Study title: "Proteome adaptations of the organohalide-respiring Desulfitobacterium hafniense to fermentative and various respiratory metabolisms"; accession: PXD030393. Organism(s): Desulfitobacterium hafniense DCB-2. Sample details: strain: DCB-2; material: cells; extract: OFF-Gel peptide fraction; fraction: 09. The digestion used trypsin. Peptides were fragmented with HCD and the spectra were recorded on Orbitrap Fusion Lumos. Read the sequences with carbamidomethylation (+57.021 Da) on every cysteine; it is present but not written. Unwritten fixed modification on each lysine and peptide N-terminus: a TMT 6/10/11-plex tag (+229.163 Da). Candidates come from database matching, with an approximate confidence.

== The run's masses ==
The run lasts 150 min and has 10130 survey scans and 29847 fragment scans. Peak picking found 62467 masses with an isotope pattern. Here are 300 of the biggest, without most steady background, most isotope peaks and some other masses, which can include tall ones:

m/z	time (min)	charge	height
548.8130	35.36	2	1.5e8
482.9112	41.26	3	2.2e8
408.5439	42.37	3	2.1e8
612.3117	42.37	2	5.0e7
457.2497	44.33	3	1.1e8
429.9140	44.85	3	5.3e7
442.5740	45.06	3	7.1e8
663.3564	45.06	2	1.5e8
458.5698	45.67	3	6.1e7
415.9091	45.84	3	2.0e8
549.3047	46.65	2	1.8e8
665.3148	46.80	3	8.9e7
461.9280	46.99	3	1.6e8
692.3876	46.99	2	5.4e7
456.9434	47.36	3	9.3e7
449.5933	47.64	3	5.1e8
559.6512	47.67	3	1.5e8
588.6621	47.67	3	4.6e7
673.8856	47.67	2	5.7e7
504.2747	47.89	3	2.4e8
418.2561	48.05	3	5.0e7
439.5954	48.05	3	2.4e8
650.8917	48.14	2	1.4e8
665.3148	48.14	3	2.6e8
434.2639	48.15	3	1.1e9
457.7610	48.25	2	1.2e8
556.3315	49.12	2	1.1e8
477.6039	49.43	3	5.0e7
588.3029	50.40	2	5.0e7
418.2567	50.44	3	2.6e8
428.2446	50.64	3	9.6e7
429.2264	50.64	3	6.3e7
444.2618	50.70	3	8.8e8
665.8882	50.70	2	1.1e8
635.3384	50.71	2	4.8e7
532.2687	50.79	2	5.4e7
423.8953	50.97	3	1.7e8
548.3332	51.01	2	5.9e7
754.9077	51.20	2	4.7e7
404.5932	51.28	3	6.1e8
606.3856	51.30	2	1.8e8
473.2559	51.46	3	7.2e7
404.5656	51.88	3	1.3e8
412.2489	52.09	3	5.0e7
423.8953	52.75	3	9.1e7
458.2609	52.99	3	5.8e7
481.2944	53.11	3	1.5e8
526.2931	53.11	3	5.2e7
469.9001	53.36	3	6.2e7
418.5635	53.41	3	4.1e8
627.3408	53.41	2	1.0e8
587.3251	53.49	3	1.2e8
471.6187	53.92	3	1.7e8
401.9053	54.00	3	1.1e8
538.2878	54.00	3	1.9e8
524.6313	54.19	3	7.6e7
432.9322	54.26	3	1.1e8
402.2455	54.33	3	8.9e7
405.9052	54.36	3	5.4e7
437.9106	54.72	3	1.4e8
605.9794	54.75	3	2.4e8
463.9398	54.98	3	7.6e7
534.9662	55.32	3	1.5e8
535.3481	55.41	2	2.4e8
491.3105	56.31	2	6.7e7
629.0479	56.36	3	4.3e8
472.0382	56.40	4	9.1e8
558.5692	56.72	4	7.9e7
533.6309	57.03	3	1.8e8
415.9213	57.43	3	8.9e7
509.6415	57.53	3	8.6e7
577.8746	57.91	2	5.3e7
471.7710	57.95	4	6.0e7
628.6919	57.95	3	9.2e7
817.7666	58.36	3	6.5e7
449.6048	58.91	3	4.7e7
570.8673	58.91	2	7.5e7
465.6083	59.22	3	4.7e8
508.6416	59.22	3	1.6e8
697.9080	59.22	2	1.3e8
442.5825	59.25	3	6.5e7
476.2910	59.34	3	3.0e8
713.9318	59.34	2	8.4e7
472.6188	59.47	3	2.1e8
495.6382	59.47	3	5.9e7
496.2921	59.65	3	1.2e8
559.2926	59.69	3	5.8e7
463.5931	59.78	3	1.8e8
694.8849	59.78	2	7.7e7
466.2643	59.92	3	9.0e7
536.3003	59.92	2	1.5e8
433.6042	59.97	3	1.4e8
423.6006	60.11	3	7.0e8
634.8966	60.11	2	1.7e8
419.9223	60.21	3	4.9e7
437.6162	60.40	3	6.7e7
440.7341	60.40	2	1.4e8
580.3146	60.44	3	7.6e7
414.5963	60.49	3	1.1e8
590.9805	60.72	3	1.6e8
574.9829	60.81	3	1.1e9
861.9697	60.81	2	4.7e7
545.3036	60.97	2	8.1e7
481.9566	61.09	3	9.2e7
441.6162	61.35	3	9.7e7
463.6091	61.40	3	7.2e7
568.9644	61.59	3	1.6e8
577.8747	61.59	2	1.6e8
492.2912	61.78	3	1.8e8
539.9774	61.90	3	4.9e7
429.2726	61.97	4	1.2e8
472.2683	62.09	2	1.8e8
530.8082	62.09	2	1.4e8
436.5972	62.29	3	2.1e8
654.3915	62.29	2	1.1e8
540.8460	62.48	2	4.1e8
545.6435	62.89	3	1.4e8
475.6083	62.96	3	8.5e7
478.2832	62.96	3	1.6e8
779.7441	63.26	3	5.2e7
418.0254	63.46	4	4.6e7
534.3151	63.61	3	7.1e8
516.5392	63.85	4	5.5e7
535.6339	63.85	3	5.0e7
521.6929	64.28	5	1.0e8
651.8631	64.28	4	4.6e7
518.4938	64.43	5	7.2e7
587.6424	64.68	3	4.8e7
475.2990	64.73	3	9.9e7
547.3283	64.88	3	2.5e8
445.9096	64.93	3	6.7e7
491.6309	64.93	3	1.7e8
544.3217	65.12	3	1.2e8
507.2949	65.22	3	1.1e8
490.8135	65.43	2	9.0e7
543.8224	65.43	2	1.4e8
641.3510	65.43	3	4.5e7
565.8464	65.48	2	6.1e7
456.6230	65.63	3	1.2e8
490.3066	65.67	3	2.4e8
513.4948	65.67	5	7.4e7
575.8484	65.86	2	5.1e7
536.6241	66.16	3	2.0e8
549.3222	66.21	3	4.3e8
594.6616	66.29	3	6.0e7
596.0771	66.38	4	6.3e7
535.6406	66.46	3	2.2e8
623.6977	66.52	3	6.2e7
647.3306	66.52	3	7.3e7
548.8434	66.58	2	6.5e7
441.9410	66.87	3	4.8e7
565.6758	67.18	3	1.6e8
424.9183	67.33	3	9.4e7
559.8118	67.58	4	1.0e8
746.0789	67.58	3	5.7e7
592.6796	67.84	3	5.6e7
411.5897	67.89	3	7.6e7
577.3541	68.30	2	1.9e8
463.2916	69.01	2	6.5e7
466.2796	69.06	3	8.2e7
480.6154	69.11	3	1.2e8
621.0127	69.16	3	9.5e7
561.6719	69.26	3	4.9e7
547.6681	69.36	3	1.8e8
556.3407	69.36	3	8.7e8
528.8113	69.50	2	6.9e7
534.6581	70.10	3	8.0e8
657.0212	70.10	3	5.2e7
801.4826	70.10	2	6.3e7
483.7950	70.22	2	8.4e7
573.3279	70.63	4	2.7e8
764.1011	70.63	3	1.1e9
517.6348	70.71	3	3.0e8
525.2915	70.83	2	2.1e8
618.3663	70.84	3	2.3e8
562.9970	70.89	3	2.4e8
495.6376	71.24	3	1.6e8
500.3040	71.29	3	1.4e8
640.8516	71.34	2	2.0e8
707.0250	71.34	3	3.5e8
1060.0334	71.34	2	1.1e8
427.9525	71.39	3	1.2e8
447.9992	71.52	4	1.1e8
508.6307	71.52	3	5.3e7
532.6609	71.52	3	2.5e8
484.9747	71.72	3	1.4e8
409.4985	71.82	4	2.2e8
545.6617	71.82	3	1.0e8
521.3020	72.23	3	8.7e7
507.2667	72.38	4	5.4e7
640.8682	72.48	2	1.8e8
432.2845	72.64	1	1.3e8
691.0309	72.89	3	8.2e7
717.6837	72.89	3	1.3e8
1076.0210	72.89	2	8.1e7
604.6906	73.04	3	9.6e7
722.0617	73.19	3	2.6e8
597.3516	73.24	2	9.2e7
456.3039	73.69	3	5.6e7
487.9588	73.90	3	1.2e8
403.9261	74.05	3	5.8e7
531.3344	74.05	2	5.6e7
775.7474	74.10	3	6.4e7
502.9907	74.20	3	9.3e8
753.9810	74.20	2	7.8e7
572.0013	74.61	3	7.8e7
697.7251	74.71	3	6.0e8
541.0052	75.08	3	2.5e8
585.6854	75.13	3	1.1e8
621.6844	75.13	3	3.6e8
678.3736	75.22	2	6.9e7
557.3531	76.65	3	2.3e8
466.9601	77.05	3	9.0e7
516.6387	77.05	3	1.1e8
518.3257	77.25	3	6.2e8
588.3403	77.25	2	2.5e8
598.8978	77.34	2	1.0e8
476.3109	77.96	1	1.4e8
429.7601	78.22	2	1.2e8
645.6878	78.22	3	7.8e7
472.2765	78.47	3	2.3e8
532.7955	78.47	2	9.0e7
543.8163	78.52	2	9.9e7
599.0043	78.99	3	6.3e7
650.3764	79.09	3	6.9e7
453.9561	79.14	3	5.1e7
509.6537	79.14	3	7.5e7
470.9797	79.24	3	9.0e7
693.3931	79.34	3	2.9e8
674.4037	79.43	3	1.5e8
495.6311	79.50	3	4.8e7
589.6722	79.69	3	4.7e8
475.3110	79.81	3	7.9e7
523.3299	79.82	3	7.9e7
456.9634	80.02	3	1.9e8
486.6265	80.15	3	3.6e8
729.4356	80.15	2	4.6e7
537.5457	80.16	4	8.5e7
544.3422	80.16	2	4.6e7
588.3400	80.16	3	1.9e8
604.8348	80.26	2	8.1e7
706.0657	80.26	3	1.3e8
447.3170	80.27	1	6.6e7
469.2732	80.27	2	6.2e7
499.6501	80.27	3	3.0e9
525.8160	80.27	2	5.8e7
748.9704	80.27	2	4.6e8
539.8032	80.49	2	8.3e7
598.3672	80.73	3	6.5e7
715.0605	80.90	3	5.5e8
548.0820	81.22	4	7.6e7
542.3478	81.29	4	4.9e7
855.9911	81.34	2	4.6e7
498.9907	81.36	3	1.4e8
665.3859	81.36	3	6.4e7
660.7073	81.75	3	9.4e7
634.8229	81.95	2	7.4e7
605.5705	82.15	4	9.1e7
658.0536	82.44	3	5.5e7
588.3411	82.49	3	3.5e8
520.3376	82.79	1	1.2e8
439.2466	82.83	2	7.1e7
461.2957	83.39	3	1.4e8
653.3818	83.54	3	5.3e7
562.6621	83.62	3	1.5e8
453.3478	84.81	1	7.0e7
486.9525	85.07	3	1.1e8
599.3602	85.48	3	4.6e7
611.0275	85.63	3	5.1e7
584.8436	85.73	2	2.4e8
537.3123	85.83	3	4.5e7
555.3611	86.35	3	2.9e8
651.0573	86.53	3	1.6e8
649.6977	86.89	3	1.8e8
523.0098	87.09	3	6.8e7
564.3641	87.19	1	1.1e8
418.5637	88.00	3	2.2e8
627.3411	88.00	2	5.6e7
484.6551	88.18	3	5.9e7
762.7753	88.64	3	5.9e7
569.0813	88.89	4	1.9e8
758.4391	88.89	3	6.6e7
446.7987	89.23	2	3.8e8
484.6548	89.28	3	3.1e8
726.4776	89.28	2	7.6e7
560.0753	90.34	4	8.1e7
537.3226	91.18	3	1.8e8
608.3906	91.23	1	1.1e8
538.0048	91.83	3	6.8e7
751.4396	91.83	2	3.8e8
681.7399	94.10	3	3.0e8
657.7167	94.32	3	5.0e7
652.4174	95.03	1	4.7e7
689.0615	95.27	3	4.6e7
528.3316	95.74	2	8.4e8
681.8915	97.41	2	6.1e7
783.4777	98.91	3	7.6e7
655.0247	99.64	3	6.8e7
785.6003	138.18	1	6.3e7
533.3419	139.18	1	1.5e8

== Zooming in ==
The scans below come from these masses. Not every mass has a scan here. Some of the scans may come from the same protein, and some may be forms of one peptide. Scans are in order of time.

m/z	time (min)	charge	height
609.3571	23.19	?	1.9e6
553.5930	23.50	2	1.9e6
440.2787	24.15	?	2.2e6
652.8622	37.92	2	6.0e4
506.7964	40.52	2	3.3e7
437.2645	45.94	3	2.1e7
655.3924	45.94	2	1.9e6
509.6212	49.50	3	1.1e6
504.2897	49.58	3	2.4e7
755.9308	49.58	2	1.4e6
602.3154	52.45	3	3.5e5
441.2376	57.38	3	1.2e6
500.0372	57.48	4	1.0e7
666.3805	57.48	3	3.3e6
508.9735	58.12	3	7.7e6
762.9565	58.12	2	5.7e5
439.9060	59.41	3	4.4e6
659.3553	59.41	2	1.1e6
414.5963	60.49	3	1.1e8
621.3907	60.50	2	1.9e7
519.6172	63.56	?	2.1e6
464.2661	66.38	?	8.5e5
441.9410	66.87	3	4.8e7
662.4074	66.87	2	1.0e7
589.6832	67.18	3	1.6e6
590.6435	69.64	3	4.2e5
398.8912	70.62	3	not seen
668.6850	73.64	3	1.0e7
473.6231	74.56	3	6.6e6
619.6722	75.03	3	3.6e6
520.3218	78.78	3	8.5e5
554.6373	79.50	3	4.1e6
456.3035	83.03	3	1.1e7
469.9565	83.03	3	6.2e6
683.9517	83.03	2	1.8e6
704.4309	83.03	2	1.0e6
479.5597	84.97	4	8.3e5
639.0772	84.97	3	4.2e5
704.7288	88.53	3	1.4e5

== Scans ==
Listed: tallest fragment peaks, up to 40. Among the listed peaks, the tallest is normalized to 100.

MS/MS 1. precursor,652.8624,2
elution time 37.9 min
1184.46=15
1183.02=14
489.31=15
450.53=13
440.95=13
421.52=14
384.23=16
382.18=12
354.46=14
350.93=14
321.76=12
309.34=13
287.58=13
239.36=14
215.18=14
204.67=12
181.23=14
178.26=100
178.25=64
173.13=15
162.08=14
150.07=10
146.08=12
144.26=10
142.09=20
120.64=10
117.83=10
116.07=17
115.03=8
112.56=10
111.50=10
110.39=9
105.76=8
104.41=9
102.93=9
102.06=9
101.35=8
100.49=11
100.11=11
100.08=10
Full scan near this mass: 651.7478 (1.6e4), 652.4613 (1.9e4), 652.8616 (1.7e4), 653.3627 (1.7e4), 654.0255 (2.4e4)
Peak labels: -
Peptide call: no reliable match

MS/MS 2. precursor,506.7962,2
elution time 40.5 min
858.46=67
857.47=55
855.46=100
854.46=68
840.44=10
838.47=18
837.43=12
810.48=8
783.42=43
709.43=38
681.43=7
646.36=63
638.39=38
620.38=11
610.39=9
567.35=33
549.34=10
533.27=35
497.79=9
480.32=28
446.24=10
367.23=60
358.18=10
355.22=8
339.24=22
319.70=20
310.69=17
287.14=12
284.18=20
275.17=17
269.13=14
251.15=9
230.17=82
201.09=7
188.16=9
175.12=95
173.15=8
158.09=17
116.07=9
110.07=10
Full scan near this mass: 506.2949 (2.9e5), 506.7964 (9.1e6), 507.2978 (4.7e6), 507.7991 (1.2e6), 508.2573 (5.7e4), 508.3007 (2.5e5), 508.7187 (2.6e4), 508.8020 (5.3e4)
Peak labels: 110.07 immonium H, 158.09 y1-NH3, 175.12 y1, 201.09 internal AE, 230.17 cleaved tag, 287.14 y2-NH3, 310.69 b4-H2O²⁺, 319.70 b4²⁺, 339.24 a1, 355.22 b5²⁺, 358.18 y3-NH3, 367.23 b1, 446.24 y4, 480.32 b2, 497.79 prec-H2O²⁺, 533.27 y5, 549.34 b3-H2O, 567.35 b3, 610.39 a4, 620.38 b4-H2O, 638.39 b4, 646.36 y6, 681.43 a5, 709.43 b5, 810.48 a6, 838.47 b6
Peptide call: HLSAAER 99%

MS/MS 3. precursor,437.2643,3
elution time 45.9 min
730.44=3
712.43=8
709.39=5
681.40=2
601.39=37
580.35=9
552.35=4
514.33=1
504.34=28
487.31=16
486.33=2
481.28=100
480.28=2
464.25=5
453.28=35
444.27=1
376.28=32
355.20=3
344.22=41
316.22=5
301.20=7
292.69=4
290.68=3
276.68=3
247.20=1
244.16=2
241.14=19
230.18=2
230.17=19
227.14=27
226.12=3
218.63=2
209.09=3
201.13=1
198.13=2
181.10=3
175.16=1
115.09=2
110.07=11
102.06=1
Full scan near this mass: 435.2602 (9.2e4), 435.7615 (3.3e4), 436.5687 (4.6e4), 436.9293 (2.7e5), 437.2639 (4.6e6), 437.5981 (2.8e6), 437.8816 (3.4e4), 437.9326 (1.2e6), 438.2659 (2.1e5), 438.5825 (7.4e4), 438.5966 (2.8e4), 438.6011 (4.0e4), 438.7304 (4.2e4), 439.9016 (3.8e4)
Peak labels: 102.06 immonium E, 110.07 immonium H, 198.13 internal PQ-CO, 226.12 internal PQ, 230.17 cleaved tag, 241.14 b2²⁺, 244.16 y2-NH3²⁺, 290.68 b3²⁺, 292.69 y3-NH3²⁺, 301.20 y3²⁺, 316.22 a1, 344.22 b1, 355.20 b4²⁺, 376.28 y1, 453.28 a2, 464.25 b2-NH3, 481.28 b2, 486.33 y2-H2O, 487.31 y2-NH3, 504.34 y2, 552.35 a3, 580.35 b3, 601.39 y3, 681.40 a4, 709.39 b4, 712.43 y4-H2O, 730.44 y4
Peptide call: NHVEPQK 99%

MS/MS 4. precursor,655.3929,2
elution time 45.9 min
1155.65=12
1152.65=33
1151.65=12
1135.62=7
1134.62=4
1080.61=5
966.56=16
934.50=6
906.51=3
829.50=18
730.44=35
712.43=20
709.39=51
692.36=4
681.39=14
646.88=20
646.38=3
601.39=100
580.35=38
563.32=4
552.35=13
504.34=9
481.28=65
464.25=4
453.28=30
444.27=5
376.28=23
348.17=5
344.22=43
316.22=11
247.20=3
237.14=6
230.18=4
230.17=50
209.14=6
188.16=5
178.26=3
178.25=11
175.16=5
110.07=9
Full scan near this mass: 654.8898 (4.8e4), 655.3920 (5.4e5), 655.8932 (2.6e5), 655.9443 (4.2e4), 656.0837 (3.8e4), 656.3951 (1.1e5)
The same neutral mass as scan 3, at another charge and at about the same time. The peaks in common include that scan's b1, b2, b3, b4, y1, y2, y3 and y4.
Peak labels: 110.07 immonium H, 209.14 internal HV-CO, 230.17 cleaved tag, 237.14 internal HV, 316.22 a1, 344.22 b1, 376.28 y1, 453.28 a2, 464.25 b2-NH3, 481.28 b2, 504.34 y2, 552.35 a3, 563.32 b3-NH3, 580.35 b3, 601.39 y3, 646.38 prec-H2O²⁺, 646.88 prec-NH3²⁺, 681.39 a4, 692.36 b4-NH3, 709.39 b4, 712.43 y4-H2O, 730.44 y4, 829.50 y5, 906.51 a6, 934.50 b6, 966.56 y6
Peptide call: NHVEPQK 99%

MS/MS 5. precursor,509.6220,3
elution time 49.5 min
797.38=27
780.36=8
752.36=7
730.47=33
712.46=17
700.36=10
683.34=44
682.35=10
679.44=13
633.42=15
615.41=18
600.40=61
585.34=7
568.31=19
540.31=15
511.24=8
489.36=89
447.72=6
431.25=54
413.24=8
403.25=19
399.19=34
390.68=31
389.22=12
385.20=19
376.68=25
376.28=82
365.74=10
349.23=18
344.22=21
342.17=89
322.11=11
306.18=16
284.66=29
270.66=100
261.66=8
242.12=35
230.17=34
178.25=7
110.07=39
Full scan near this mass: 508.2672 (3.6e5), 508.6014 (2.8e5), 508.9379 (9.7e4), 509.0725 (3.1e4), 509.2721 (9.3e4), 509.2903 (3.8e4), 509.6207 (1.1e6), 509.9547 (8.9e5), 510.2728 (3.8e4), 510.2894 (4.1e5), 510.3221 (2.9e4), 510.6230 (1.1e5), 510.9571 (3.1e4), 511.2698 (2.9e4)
Peak labels: -
Peptide call: not identified

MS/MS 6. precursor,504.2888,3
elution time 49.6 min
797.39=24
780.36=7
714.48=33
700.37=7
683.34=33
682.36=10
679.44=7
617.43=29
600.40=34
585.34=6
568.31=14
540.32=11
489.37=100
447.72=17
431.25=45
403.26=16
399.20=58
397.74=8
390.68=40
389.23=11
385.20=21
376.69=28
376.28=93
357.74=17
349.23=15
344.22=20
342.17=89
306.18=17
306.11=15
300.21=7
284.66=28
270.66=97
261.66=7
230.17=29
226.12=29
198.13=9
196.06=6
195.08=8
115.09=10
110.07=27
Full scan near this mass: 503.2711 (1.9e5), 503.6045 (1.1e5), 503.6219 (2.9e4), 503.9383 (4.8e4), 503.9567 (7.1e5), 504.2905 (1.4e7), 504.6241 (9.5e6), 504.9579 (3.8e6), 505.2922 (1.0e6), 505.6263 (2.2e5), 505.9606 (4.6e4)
Peak labels: 110.07 immonium H, 198.13 internal PQ-CO, 226.12 internal PQ, 230.17 cleaved tag, 284.66 b3²⁺, 342.17 b4²⁺, 344.22 b1, 349.23 y4-NH3²⁺, 357.74 y4²⁺, 376.28 y1, 390.68 b5-NH3²⁺, 399.20 b5²⁺, 403.26 a2, 431.25 b2, 447.72 b6²⁺, 489.37 y2, 540.32 a3, 568.31 b3, 600.40 y3-NH3, 617.43 y3, 683.34 b4, 714.48 y4, 780.36 b5-NH3, 797.39 b5
Peptide call: NSHDNPQIK 99%

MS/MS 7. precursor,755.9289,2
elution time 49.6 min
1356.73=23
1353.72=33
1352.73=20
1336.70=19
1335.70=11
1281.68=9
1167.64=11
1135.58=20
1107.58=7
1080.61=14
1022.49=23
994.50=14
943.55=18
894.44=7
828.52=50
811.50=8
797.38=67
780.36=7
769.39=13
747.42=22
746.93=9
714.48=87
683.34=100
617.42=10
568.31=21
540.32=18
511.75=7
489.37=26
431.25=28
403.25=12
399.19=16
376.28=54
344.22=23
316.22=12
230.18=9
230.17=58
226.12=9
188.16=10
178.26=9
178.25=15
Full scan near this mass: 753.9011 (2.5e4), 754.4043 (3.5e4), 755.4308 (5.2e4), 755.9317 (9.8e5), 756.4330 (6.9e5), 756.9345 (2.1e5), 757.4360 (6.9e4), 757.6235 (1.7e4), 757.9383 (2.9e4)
The same neutral mass as scan 6, at another charge and at about the same time. Recurring here: that scan's b3, b4, b5, b5²⁺, y1, y2, y3 and y4.
Peak labels: 226.12 internal PQ, 230.17 cleaved tag, 316.22 a1, 344.22 b1, 376.28 y1, 399.19 b5²⁺, 403.25 a2, 431.25 b2, 489.37 y2, 511.75 b7²⁺, 540.32 a3, 568.31 b3, 617.42 y3, 683.34 b4, 714.48 y4, 746.93 prec-H2O²⁺, 747.42 prec-NH3²⁺, 769.39 a5, 780.36 b5-NH3, 797.38 b5, 811.50 y5-NH3, 828.52 y5, 894.44 b6, 943.55 y6, 994.50 a7, 1022.49 b7, 1080.61 y7, 1107.58 a8, 1135.58 b8, 1167.64 y8
Peptide call: NSHDNPQIK 99%

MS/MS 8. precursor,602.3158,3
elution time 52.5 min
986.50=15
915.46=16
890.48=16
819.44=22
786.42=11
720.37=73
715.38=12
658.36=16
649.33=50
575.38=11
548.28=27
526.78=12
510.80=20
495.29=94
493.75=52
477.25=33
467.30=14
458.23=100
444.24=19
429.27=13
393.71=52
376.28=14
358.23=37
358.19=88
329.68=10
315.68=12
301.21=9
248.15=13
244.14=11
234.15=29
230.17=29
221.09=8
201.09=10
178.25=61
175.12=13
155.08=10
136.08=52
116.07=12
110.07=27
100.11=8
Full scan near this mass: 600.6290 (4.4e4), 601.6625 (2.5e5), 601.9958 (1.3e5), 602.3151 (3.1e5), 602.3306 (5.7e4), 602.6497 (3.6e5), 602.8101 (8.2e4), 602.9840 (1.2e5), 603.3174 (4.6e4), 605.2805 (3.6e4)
Peak labels: 110.07 immonium H, 136.08 immonium Y, 175.12 y1, 201.09 internal AE, 221.09 internal YG, 230.17 cleaved tag, 244.14 y2-H2O, 248.15 b2²⁺, 329.68 b3²⁺, 358.19 b4²⁺, 358.23 b1, 393.71 b5²⁺, 458.23 b6²⁺, 467.30 a2, 477.25 y5, 493.75 b7²⁺, 495.29 b2, 548.28 y6, 649.33 y7, 658.36 b3, 715.38 b4, 720.37 y8, 786.42 b5, 819.44 y9, 890.48 y10, 915.46 b6, 986.50 b7
Peptide call: QHYGAEAVATAGGTSR 99%

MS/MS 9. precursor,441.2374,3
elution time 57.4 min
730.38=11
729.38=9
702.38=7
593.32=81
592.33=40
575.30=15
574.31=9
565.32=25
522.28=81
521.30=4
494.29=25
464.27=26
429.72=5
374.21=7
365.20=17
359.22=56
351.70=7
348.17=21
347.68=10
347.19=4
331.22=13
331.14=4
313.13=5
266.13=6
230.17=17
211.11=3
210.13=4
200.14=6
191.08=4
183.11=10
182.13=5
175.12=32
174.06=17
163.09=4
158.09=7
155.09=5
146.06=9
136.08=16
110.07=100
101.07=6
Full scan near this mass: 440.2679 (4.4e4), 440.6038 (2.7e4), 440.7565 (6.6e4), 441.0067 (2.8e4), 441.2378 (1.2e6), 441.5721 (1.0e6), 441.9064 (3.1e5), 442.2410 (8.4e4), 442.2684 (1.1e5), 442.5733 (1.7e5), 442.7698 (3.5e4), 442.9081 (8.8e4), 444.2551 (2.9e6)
Peak labels: 101.07 immonium Q, 110.07 immonium H, 136.08 immonium Y, 158.09 y1-NH3, 175.12 y1, 230.17 cleaved tag, 266.13 internal HQ, 331.22 a1, 347.19 y2-H2O, 348.17 y2-NH3, 359.22 b1, 365.20 y2, 429.72 b5²⁺, 464.27 y3, 494.29 a2, 522.28 b2, 565.32 a3, 574.31 y4-H2O, 592.33 y4, 593.32 b3, 702.38 a4, 729.38 y5, 730.38 b4
Peptide call: EYAHQVW(+3.99)R 90%

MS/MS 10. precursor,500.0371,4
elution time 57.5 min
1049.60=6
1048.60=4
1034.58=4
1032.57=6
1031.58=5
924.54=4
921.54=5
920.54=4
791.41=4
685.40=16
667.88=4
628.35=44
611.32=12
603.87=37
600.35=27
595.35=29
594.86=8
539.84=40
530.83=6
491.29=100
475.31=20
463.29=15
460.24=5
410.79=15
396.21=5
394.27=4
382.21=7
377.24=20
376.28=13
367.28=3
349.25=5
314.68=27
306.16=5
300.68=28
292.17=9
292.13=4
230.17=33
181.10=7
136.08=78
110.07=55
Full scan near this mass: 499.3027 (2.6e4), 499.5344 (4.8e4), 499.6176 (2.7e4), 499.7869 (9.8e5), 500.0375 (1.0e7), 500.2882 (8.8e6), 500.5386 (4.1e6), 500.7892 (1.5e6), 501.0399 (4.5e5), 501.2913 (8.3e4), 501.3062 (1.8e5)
Peak labels: 110.07 immonium H, 136.08 immonium Y, 230.17 cleaved tag, 292.13 internal YQ, 306.16 b3-NH3²⁺, 314.68 b3²⁺, 349.25 a1, 367.28 y2²⁺, 376.28 y1, 377.24 b1, 396.21 b4²⁺, 410.79 y3²⁺, 460.24 b5²⁺, 463.29 a2, 475.31 y4²⁺, 491.29 b2, 530.83 y5-H2O²⁺, 539.84 y5²⁺, 594.86 y6-H2O²⁺, 595.35 y6-NH3²⁺, 600.35 a3, 603.87 y6²⁺, 611.32 b3-NH3, 628.35 b3, 685.40 y7²⁺, 791.41 b4
Peptide call: FNHYQEESKK 99%

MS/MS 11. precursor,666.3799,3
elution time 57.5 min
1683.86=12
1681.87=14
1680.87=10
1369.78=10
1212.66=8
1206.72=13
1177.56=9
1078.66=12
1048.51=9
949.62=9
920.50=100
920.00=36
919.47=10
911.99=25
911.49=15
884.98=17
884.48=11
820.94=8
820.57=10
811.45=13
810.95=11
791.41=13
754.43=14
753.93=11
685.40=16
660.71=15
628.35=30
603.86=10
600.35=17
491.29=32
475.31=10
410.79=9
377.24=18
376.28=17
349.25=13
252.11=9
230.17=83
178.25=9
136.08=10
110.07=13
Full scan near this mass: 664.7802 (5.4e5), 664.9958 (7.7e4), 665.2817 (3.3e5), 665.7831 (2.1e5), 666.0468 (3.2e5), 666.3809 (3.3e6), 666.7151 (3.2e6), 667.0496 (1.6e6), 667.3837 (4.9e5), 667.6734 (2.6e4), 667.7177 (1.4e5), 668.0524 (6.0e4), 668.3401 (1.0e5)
Same neutral mass as scan 10, at another charge and at about the same time. The peaks in common include scan 10's b2, b3, b4, y1, y3²⁺, y4²⁺, y6²⁺ and y7²⁺.
Peak labels: 110.07 immonium H, 136.08 immonium Y, 230.17 cleaved tag, 252.11 internal NH, 349.25 a1, 376.28 y1, 377.24 b1, 410.79 y3²⁺, 475.31 y4²⁺, 491.29 b2, 600.35 a3, 603.86 y6²⁺, 628.35 b3, 660.71 prec-NH3³⁺, 685.40 y7²⁺, 753.93 y8²⁺, 754.43 y8²⁺+i, 791.41 b4, 810.95 y9²⁺, 811.45 y9²⁺+i, 820.57 y3, 919.47 b5, 949.62 y4, 1048.51 b6, 1078.66 y5, 1177.56 b7, 1206.72 y6, 1369.78 y7
Peptide call: FNHYQEESKK 99%

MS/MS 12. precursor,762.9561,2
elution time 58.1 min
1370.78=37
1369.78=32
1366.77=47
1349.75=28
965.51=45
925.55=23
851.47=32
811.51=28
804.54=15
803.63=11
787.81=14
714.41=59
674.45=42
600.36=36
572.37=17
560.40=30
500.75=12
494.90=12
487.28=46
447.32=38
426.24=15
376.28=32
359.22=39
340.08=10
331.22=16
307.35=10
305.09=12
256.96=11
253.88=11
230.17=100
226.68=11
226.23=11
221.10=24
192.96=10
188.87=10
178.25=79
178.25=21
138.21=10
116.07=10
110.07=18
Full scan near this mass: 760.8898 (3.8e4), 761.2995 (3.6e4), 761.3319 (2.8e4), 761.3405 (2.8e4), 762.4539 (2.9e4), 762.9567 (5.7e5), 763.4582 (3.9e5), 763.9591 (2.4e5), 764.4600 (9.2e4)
Peak labels: 110.07 immonium H, 230.17 cleaved tag, 331.22 a1, 359.22 b1, 376.28 y1, 426.24 b5²⁺, 447.32 y2, 487.28 b2, 560.40 y3, 572.37 a3, 600.36 b3, 674.45 y4, 714.41 b4, 811.51 y5, 851.47 b5, 925.55 y6, 965.51 b6
Peptide call: EQLNHNIAK 99%

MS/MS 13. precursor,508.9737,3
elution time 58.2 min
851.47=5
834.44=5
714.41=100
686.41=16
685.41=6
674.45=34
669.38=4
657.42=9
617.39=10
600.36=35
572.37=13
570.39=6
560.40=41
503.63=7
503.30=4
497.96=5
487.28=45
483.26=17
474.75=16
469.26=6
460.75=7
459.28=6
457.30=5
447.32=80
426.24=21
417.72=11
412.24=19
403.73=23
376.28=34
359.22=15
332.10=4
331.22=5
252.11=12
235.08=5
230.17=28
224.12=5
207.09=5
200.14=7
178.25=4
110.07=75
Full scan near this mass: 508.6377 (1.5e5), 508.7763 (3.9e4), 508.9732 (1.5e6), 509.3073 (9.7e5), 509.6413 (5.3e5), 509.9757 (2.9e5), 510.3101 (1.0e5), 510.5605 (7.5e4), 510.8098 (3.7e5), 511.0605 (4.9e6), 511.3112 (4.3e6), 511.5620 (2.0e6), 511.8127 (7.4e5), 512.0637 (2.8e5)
The same neutral mass as scan 12, in a different charge state and at about the same time. Recurring here: scan 12's b3, b4, b5, b5²⁺, y1, y2, y3 and y4.
Peak labels: 110.07 immonium H, 224.12 internal NH-CO, 230.17 cleaved tag, 252.11 internal NH, 331.22 a1, 359.22 b1, 376.28 y1, 417.72 b5-NH3²⁺, 426.24 b5²⁺, 447.32 y2, 459.28 a2, 469.26 b2-H2O, 474.75 b6-NH3²⁺, 483.26 b6²⁺, 487.28 b2, 503.30 prec-NH3³⁺, 503.63 prec-NH3³⁺+i, 560.40 y3, 572.37 a3, 600.36 b3, 657.42 y4-NH3, 674.45 y4, 686.41 a4, 714.41 b4, 834.44 b5-NH3, 851.47 b5
Peptide call: EQLNHNIAK 99%

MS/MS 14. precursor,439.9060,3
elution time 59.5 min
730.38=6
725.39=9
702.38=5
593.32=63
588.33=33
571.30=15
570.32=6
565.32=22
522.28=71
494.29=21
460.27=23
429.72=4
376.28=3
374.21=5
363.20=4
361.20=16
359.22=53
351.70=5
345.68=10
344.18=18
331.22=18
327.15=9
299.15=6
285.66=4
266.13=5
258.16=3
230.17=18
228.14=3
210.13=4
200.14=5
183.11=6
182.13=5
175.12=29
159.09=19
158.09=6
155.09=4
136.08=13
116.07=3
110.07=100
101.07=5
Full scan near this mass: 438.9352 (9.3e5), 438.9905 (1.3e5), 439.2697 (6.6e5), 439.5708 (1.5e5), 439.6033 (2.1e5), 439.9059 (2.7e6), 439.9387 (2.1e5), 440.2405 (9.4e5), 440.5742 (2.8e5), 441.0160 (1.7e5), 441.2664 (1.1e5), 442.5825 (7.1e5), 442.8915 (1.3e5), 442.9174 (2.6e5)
Relative to scan 9, the neutral mass is about 3.99 Da lighter. Shared peaks include scan 9's b1, b2, b3, b4, b5²⁺ and y1. Moved by the same mass: scan 9's y2 to 361.20, y3 to 460.27, y4 to 588.33, y5 to 725.39.
Peak labels: 101.07 immonium Q, 110.07 immonium H, 136.08 immonium Y, 158.09 y1-NH3, 159.09 immonium W, 175.12 y1, 200.14 internal QV-CO, 228.14 internal QV, 230.17 cleaved tag, 266.13 internal HQ, 331.22 a1, 344.18 y2-NH3, 359.22 b1, 361.20 y2, 363.20 y5²⁺, 429.72 b5²⁺, 460.27 y3, 494.29 a2, 522.28 b2, 565.32 a3, 570.32 y4-H2O, 571.30 y4-NH3, 588.33 y4, 593.32 b3, 702.38 a4, 725.39 y5, 730.38 b4
Peptide call: EYAHQVWR 99%

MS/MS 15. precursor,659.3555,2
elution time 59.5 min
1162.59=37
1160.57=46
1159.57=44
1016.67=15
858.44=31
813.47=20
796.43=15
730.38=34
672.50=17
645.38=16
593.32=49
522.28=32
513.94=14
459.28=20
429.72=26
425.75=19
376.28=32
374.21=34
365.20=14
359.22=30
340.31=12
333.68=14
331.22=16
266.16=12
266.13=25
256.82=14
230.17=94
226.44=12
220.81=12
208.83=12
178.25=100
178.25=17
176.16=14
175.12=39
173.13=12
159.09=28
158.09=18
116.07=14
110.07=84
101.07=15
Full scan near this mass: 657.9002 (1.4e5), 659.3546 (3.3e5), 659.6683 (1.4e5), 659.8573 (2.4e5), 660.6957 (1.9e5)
Same neutral mass as scan 14, at another charge and at about the same time. Shared peaks include scan 14's b1, b2, b3, b4, b5²⁺ and y1.
Peak labels: 101.07 immonium Q, 110.07 immonium H, 158.09 y1-NH3, 159.09 immonium W, 175.12 y1, 230.17 cleaved tag, 331.22 a1, 359.22 b1, 365.20 internal HQV, 429.72 b5²⁺, 522.28 b2, 593.32 b3, 730.38 b4, 796.43 y6, 858.44 b5
Peptide call: EYAHQVWR 98%

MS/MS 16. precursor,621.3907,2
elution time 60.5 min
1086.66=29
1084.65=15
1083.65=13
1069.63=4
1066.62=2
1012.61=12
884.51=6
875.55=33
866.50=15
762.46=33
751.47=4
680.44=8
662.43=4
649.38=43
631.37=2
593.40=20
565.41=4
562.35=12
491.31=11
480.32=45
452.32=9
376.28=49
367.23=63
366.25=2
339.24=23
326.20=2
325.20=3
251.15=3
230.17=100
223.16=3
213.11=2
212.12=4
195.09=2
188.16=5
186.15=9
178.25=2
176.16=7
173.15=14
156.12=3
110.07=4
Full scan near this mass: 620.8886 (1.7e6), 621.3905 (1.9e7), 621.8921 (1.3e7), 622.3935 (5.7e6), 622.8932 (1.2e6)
Peak labels: 110.07 immonium H, 230.17 cleaved tag, 339.24 a1, 367.23 b1, 376.28 y1, 452.32 a2, 480.32 b2, 491.31 y2, 562.35 y3, 565.41 a3, 593.40 b3, 631.37 y4-H2O, 649.38 y4, 662.43 b4-H2O, 680.44 b4, 751.47 b5, 762.46 y5, 866.50 b6, 875.55 y6
Peptide call: HLISADK 99%

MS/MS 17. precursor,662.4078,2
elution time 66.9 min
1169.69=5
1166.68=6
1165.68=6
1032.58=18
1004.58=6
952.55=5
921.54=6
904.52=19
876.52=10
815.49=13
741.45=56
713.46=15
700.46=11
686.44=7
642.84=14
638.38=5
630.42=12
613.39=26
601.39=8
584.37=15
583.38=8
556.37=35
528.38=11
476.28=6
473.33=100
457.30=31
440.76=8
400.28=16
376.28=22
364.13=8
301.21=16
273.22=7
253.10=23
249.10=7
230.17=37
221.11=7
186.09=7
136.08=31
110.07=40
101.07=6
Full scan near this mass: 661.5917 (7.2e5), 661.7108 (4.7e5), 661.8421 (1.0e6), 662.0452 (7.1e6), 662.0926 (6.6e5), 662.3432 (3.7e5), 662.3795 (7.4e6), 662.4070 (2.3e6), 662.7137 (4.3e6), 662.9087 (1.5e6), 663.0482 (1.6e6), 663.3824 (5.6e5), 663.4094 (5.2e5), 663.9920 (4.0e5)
Peak labels: 110.07 immonium H, 230.17 cleaved tag, 440.76 b6²⁺, 476.28 b7²⁺, 638.38 y6, 686.44 b4
Peptide call: TLLEHGAVVR 90%

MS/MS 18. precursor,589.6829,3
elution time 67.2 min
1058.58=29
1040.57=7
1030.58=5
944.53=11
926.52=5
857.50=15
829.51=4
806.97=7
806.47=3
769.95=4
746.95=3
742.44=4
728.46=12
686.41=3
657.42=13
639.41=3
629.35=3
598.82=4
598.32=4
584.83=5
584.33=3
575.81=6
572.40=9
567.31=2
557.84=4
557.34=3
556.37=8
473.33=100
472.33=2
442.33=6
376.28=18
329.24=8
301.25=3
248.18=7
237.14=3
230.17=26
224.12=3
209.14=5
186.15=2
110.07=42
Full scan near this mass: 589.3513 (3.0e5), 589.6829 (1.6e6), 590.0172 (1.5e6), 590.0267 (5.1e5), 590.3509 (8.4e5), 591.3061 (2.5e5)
Peak labels: 110.07 immonium H, 209.14 internal HV-CO, 230.17 cleaved tag, 237.14 internal HV, 301.25 a1, 329.24 b1, 376.28 y1, 442.33 b2, 473.33 y2, 556.37 b3, 572.40 y3, 598.32 b9²⁺, 598.82 b9²⁺+i, 639.41 b4-H2O, 657.42 b4, 728.46 b5, 806.47 y5-NH3, 829.51 a6, 857.50 b6, 926.52 b7-H2O, 944.53 b7, 1030.58 a8, 1040.57 b8-H2O, 1058.58 b8
Peptide call: VLNTAESNHVPK 99%

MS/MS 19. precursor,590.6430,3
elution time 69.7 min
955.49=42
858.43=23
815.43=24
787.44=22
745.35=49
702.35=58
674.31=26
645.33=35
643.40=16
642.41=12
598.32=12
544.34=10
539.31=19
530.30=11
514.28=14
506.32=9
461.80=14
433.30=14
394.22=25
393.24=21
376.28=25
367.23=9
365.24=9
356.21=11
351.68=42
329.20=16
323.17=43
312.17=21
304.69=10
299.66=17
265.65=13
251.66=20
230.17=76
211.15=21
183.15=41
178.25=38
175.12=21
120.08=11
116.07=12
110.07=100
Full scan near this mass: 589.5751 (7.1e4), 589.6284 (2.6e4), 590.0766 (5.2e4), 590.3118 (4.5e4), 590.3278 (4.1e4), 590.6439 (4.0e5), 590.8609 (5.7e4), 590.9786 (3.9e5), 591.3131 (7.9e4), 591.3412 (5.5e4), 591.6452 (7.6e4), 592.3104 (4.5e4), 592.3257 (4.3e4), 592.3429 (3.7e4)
Peak labels: 110.07 immonium H, 175.12 y1, 183.15 internal IP-CO, 211.15 internal IP, 230.17 cleaved tag, 265.65 b2²⁺, 312.17 y3-NH3, 323.17 b3²⁺, 329.20 y3, 351.68 b4²⁺, 365.24 a1, 393.24 b1, 514.28 y5, 530.30 b2, 645.33 b3, 674.31 y6, 702.35 b4, 745.35 y7, 787.44 a5, 815.43 b5, 858.43 y8, 955.49 y9
Peptide call: YHDGIPLACANPGR 99%

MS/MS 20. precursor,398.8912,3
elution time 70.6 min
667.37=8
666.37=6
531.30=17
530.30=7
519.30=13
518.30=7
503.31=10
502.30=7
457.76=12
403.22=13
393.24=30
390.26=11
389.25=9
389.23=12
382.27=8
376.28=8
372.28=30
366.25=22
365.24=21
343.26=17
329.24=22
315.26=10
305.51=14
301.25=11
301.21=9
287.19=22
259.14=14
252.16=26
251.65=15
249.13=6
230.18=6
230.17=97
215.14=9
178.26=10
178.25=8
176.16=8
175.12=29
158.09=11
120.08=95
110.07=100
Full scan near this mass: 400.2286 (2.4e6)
Peak labels: 110.07 immonium H, 120.08 immonium F, 158.09 y1-NH3, 175.12 y1, 215.14 internal LT, 230.17 cleaved tag, 259.14 y2-NH3, 365.24 a1, 389.25 y3, 393.24 b1, 502.30 a2, 518.30 y4, 530.30 b2
Peptide call: YHFELTR 98%

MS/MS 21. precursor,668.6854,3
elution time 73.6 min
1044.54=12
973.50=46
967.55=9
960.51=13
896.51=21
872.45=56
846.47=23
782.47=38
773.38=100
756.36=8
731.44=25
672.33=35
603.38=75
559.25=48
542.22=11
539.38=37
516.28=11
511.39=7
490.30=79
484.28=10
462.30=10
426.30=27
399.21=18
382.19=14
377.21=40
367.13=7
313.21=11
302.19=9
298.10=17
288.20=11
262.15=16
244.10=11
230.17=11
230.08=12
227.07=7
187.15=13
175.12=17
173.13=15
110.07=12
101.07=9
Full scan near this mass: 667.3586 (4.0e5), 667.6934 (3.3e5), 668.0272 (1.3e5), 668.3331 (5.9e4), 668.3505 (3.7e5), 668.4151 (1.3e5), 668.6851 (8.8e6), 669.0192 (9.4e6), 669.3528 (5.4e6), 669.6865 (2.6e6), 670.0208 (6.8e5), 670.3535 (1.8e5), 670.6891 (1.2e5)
Peak labels: 101.07 immonium Q, 110.07 immonium H, 175.12 y1, 230.08 internal DN, 230.17 cleaved tag, 244.10 internal QD, 262.15 y2, 298.10 internal CH, 377.21 b1, 382.19 y3-NH3, 399.21 y3, 426.30 b2-CH4SO, 462.30 a2, 490.30 b2, 539.38 b3-CH4SO, 542.22 y4-NH3, 559.25 y4, 603.38 b3, 672.33 y5, 731.44 b4, 756.36 y6-NH3, 773.38 y6, 782.47 b5-CH4SO, 846.47 b5, 872.45 y7, 896.51 b6-CH4SO, 960.51 b6, 967.55 b7-CH4SO, 973.50 y8, 1044.54 y9
Peptide call: M(+15.99)LLQDNATVTICHSR 99%

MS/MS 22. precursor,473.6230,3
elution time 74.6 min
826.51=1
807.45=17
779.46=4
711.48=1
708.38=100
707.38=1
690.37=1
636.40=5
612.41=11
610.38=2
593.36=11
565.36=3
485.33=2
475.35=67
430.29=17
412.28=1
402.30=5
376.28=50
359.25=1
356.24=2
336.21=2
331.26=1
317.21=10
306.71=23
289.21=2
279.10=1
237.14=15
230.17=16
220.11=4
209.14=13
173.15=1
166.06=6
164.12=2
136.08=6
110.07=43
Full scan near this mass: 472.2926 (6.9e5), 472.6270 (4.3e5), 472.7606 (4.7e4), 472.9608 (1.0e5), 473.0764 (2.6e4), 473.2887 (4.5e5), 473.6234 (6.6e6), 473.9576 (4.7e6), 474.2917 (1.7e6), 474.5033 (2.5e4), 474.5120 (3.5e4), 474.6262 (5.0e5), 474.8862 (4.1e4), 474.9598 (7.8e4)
Peak labels: 110.07 immonium H, 136.08 immonium Y, 209.14 internal VH-CO, 230.17 cleaved tag, 237.14 internal VH, 279.10 internal YD, 289.21 a1, 306.71 y3²⁺, 317.21 b1, 336.21 internal VHV, 356.24 y4²⁺, 359.25 y1-NH3, 376.28 y1, 402.30 a2, 412.28 b2-H2O, 430.29 b2, 475.35 y2, 565.36 a3, 593.36 b3, 612.41 y3, 690.37 b4-H2O, 708.38 b4, 711.48 y4, 779.46 a5, 807.45 b5, 826.51 y5
Peptide call: SLYDVHVK 99%

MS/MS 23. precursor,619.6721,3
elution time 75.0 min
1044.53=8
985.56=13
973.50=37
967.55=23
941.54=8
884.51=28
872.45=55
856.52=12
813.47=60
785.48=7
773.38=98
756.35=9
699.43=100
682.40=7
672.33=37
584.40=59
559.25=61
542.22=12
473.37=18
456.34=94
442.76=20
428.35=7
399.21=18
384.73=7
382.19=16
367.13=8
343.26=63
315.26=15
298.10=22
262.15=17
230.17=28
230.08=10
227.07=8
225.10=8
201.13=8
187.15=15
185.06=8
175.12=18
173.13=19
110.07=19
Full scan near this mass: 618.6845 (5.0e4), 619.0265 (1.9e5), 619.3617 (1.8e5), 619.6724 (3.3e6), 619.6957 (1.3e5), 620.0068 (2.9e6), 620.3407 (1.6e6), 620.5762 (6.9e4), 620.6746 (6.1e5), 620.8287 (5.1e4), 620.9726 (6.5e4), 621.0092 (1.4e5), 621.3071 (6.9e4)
Against scan 21, this peptide measures about 147.04 Da lighter. The peaks in common include scan 21's y2, y3, y4, y5, y6, y7, y8 and y9. Shifted by that mass: scan 21's b2 to 343.26 (b1 here), b3 to 456.34 (b2 here), b4 to 584.40 (b3 here), b5 to 699.43 (b4 here), b6 to 813.47 (b5 here).
Peak labels: 110.07 immonium H, 173.13 internal TV-CO, 175.12 y1, 201.13 internal TV, 225.10 internal HS, 230.08 internal DN, 230.17 cleaved tag, 262.15 y2, 298.10 internal CH, 315.26 a1, 343.26 b1, 382.19 y3-NH3, 399.21 y3, 428.35 a2, 456.34 b2, 542.22 y4-NH3, 559.25 y4, 584.40 b3, 672.33 y5, 682.40 b4-NH3, 699.43 b4, 756.35 y6-NH3, 773.38 y6, 785.48 a5, 813.47 b5, 856.52 a6, 872.45 y7, 884.51 b6, 967.55 b7-H2O, 973.50 y8, 985.56 b7, 1044.53 y9
Peptide call: LLQDNATVTICHSR 99%

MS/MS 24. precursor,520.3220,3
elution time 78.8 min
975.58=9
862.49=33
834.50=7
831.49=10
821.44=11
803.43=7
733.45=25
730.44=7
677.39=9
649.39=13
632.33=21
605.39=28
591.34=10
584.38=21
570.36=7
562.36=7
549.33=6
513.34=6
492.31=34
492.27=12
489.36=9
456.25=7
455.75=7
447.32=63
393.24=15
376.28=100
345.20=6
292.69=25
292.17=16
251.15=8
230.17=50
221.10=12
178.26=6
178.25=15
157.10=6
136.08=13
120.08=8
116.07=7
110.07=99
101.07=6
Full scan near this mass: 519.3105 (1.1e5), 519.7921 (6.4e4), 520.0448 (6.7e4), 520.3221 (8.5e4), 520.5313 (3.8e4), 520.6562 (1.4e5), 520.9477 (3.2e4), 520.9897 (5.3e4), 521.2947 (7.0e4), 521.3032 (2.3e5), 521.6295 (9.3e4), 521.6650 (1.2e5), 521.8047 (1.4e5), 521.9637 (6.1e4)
Peak labels: 101.07 immonium Q, 110.07 immonium H, 136.08 immonium Y, 230.17 cleaved tag, 251.15 internal LH, 292.69 y3²⁺, 376.28 y1, 393.24 b1, 447.32 y2, 492.31 b2, 584.38 y3, 605.39 b3, 733.45 b4, 834.50 a5, 862.49 b5, 975.58 b6
Peptide call: YVIQELHAK 99%

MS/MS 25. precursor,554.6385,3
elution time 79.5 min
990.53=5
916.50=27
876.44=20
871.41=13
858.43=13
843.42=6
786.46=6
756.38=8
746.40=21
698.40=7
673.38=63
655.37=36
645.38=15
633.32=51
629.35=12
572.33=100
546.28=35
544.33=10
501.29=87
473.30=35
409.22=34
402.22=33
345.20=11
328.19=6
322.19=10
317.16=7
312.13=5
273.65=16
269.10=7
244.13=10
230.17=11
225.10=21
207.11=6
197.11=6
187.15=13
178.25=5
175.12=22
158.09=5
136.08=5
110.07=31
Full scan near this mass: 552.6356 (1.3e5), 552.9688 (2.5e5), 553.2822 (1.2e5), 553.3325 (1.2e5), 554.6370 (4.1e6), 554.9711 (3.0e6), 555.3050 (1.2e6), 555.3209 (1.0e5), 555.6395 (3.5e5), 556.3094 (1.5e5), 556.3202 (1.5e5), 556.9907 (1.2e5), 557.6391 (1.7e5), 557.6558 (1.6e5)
Peak labels: -
Peptide call: unknown

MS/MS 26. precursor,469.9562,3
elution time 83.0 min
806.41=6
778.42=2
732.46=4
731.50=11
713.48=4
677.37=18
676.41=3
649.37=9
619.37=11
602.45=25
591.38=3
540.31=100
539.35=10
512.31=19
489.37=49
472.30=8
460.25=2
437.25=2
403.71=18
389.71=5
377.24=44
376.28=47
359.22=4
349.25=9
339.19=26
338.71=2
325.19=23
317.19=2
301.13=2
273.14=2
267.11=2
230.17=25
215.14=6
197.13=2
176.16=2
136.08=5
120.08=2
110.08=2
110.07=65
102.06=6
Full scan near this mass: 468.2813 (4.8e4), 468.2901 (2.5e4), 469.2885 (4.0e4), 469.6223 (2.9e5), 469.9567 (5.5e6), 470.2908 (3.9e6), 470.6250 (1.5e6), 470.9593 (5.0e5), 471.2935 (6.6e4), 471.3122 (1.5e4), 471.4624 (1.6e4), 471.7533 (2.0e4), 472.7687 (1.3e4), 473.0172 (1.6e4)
Peak labels: 102.06 immonium E, 110.07 immonium H, 120.08 immonium F, 136.08 immonium Y, 230.17 cleaved tag, 267.11 internal HE, 273.14 internal YH-CO, 301.13 internal YH, 339.19 b3²⁺, 349.25 a1, 376.28 y1, 377.24 b1, 403.71 b4²⁺, 460.25 b5²⁺, 489.37 y2, 512.31 a2, 540.31 b2, 602.45 y3, 649.37 a3, 677.37 b3, 713.48 y4-H2O, 731.50 y4, 778.42 a4, 806.41 b4
Peptide call: FYHELLK 99%

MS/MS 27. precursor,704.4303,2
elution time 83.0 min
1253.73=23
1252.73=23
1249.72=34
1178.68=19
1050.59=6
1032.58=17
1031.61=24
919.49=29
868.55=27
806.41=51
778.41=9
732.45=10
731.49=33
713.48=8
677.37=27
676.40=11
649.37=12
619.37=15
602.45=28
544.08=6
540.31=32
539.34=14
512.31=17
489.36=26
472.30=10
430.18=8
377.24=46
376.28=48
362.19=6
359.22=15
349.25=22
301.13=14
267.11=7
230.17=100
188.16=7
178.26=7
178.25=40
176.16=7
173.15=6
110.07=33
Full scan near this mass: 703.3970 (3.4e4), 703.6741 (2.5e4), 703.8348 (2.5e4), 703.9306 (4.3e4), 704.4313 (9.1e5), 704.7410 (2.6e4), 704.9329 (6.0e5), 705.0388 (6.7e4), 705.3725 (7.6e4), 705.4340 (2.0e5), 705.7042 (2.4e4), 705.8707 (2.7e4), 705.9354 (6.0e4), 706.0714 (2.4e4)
Same neutral mass as scan 26, at another charge and at about the same time. The peaks in common include scan 26's b1, b2, b3, b4, y1, y2, y3 and y4.
Peak labels: 110.07 immonium H, 230.17 cleaved tag, 267.11 internal HE, 301.13 internal YH, 349.25 a1, 376.28 y1, 377.24 b1, 430.18 internal YHE, 489.36 y2, 512.31 a2, 540.31 b2, 602.45 y3, 649.37 a3, 677.37 b3, 713.48 y4-H2O, 731.49 y4, 778.41 a4, 806.41 b4, 868.55 y5, 919.49 b5, 1031.61 y6, 1032.58 b6
Peptide call: FYHELLK 99%

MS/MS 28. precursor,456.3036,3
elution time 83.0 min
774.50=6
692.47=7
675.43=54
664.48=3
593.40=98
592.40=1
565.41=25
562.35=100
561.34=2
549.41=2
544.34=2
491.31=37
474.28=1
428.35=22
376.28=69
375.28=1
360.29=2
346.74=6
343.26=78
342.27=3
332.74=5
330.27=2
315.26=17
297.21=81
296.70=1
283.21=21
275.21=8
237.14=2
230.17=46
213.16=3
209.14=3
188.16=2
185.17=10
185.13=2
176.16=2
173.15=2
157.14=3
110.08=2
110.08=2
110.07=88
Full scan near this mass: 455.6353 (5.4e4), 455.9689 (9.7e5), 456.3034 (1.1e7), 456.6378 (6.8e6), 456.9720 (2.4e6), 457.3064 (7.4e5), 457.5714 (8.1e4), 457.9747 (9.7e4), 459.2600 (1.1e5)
Peak labels: 110.07 immonium H, 157.14 internal IA-CO, 185.13 internal IA, 185.17 internal VI-CO, 209.14 internal HV-CO, 213.16 internal VI, 230.17 cleaved tag, 237.14 internal HV, 297.21 b3²⁺, 315.26 a1, 343.26 b1, 346.74 b4²⁺, 376.28 y1, 428.35 a2, 474.28 y2-NH3, 491.31 y2, 544.34 y3-H2O, 562.35 y3, 565.41 a3, 593.40 b3, 664.48 a4, 675.43 y4, 692.47 b4, 774.50 y5
Peptide call: LIHVIADK 99%

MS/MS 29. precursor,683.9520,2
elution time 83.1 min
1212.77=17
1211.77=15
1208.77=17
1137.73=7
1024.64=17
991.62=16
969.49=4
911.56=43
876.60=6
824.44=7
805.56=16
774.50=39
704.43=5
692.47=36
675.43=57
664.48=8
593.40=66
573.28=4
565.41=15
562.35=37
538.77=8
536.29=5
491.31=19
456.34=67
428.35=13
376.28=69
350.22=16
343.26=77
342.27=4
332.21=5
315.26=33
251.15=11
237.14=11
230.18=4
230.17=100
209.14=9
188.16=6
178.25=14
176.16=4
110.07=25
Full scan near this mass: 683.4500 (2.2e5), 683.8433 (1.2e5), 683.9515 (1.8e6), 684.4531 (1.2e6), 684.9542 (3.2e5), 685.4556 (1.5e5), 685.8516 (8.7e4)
Same neutral mass as scan 28, in a different charge state and at about the same time. Shared peaks include that scan's b1, b3, b4, y1, y2, y3, y4 and y5.
Peak labels: 110.07 immonium H, 209.14 internal HV-CO, 230.17 cleaved tag, 237.14 internal HV, 251.15 internal IH, 315.26 a1, 343.26 b1, 350.22 internal IHV, 376.28 y1, 428.35 a2, 456.34 b2, 491.31 y2, 562.35 y3, 565.41 a3, 593.40 b3, 664.48 a4, 675.43 y4, 692.47 b4, 774.50 y5, 805.56 b5, 876.60 b6, 911.56 y6, 991.62 b7, 1024.64 y7
Peptide call: LIHVIADK 99%

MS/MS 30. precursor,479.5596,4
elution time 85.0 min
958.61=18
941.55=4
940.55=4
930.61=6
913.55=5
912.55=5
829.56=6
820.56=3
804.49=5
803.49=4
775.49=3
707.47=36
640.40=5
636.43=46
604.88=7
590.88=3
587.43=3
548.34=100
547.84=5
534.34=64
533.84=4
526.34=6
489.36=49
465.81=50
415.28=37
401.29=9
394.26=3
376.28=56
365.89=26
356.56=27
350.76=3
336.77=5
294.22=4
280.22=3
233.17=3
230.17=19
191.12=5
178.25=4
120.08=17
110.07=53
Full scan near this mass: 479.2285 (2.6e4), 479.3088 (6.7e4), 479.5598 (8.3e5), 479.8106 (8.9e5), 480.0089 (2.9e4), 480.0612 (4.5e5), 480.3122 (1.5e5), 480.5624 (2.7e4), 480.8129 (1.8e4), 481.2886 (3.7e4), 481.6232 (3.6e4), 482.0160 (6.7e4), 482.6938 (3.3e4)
Peak labels: 110.07 immonium H, 120.08 immonium F, 230.17 cleaved tag, 294.22 b1²⁺, 350.76 b2²⁺, 365.89 b5³⁺, 376.28 y1, 415.28 b3²⁺, 489.36 y2, 548.34 b5²⁺, 587.43 b1, 604.88 b6²⁺, 636.43 y3, 640.40 b7²⁺, 707.47 y4, 820.56 y5, 829.56 b3, 930.61 a4, 958.61 b4
Peptide call: KIEEHLAFLK 99%

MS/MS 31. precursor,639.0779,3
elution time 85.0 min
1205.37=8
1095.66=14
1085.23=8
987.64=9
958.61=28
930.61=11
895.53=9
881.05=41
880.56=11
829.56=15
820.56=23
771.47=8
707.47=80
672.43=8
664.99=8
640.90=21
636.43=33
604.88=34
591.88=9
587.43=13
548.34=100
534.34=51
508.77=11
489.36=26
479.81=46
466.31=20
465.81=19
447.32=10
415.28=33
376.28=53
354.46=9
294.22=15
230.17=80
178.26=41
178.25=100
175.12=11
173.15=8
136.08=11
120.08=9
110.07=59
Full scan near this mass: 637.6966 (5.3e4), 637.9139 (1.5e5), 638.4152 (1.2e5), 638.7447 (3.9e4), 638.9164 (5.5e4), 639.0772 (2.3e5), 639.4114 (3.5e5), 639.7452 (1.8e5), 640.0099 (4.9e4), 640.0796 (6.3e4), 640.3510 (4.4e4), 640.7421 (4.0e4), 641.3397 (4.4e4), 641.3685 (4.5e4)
The same neutral mass as scan 30, in a different charge state and at about the same time. Shared peaks include that scan's b4, b5²⁺, b6²⁺, y1, y2, y3, y4 and y5.
Peak labels: 110.07 immonium H, 120.08 immonium F, 230.17 cleaved tag, 294.22 b1²⁺, 376.28 y1, 415.28 b3²⁺, 479.81 b4²⁺, 489.36 y2, 548.34 b5²⁺, 587.43 b1, 604.88 b6²⁺, 636.43 y3, 707.47 y4, 820.56 y5, 829.56 b3, 930.61 a4, 958.61 b4, 1095.66 b5
Peptide call: KIEEHLAFLK 99%

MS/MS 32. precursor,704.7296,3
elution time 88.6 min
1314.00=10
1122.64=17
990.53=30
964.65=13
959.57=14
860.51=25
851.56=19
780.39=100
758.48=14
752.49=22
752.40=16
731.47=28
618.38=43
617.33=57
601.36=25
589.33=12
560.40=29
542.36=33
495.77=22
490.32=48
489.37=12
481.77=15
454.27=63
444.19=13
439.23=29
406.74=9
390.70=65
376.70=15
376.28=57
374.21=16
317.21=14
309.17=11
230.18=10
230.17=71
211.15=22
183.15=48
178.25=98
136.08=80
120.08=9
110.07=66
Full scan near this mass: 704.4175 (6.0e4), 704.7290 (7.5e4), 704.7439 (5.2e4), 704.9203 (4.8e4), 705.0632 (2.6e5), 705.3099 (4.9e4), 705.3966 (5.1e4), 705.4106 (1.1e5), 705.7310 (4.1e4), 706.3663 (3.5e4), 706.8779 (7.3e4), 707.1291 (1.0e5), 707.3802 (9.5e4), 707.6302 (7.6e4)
Peak labels: 110.07 immonium H, 136.08 immonium Y, 183.15 internal PI-CO, 211.15 internal PI, 230.17 cleaved tag, 309.17 b3²⁺, 317.21 b1, 374.21 internal YPI, 376.28 y1, 390.70 b4²⁺, 439.23 b5²⁺, 454.27 b2, 490.32 y2, 495.77 b6²⁺, 589.33 a3, 601.36 y3-NH3, 617.33 b3, 618.38 y3, 731.47 y4, 752.40 a4, 780.39 b4, 860.51 y5, 959.57 y6, 990.53 b6
Peptide call: SHYYPIYVELQNK 99%

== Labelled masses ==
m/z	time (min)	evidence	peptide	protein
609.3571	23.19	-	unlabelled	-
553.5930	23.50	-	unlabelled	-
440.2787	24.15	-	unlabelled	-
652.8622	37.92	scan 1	unlabelled	-
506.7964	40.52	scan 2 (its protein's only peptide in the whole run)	HLSAAER	gltX (rests on one peptide)
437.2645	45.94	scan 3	NHVEPQK	Hydrogenase, Fe-only (B8FXM1)
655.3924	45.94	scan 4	NHVEPQK	Hydrogenase, Fe-only (B8FXM1)
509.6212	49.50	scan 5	unlabelled	-
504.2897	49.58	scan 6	NSHDNPQIK	Hydrogenase, Fe-only (B8FXM1)
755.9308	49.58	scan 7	NSHDNPQIK	Hydrogenase, Fe-only (B8FXM1)
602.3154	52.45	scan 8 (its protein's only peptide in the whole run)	QHYGAEAVATAGGTSR	Molybdopterin oxidoreductase (B8FQN7) (rests on one peptide)
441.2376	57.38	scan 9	EYAHQVW(+3.99)R	Alpha-1,4 glucan phosphorylase (B8G1G6)
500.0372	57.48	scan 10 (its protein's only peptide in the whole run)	FNHYQEESKK	DUF1232 domain-containing protein (B8FX44) (rests on one peptide)
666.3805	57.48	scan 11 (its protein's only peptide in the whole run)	FNHYQEESKK	DUF1232 domain-containing protein (B8FX44) (rests on one peptide)
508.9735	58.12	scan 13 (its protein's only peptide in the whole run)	EQLNHNIAK	DNA-binding ferritin-like protein (Dps family) (B8FPR3) (rests on one peptide)
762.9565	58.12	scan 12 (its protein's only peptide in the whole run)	EQLNHNIAK	DNA-binding ferritin-like protein (Dps family) (B8FPR3) (rests on one peptide)
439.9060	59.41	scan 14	EYAHQVWR	Alpha-1,4 glucan phosphorylase (B8G1G6)
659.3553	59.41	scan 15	EYAHQVWR	Alpha-1,4 glucan phosphorylase (B8G1G6)
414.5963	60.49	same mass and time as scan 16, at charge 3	HLISADK	folD1
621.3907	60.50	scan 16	HLISADK	folD1
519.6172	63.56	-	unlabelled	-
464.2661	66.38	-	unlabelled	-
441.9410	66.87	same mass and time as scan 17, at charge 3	TLLEHGAVVR	precorrin-2 dehydrogenase (B8G2M4)
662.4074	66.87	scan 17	TLLEHGAVVR	precorrin-2 dehydrogenase (B8G2M4)
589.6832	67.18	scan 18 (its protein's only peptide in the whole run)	VLNTAESNHVPK	Uncharacterized protein (B8G043) (rests on one peptide)
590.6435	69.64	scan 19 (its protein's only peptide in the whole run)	YHDGIPLACANPGR	GCN5-related N-acetyltransferase (B8FXC4) (rests on one peptide)
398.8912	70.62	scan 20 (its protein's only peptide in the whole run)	YHFELTR	rpoZ (rests on one peptide)
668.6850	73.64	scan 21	M(+15.99)LLQDNATVTICHSR	folD1
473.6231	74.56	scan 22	SLYDVHVK	Alpha-1,4 glucan phosphorylase (B8G1G6)
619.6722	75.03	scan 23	LLQDNATVTICHSR	folD1
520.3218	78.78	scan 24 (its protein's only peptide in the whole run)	YVIQELHAK	Uncharacterized protein (B8FP51) (rests on one peptide)
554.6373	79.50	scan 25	unlabelled	-
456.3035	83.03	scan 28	LIHVIADK	Alpha-1,4 glucan phosphorylase (B8G1G6)
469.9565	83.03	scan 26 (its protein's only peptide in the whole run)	FYHELLK	trmFO (rests on one peptide)
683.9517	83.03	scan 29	LIHVIADK	Alpha-1,4 glucan phosphorylase (B8G1G6)
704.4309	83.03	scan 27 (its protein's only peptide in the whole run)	FYHELLK	trmFO (rests on one peptide)
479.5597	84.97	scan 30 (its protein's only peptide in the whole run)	KIEEHLAFLK	Transcriptional regulator, MerR family (B8FR87) (rests on one peptide)
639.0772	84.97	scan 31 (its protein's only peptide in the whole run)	KIEEHLAFLK	Transcriptional regulator, MerR family (B8FR87) (rests on one peptide)
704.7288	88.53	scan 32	SHYYPIYVELQNK	precorrin-2 dehydrogenase (B8G2M4)

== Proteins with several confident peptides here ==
- Scans 3, 4, 6 and 7: 2 peptides of Hydrogenase, Fe-only (Dhaf_4621, B8FXM1). These scans cover residues 267-273 and 477-485 of its 527 residues.
- Scans 9, 14, 15, 22, 28 and 29: 3 peptides of Alpha-1,4 glucan phosphorylase (Dhaf_3199, B8G1G6). These scans cover residues 538-545, 599-606 and 797-804 of its 811 residues.
- Scans 16, 21 and 23: 3 peptides of Bifunctional protein FolD 1 (folD1, Q24ZZ6). These scans cover residues 110-116 and 177-191 of its 281 residues.
- Scans 17 and 32: 2 peptides of precorrin-2 dehydrogenase (Dhaf_3356, B8G2M4). These scans cover residues 2-14 and 31-40 of its 212 residues.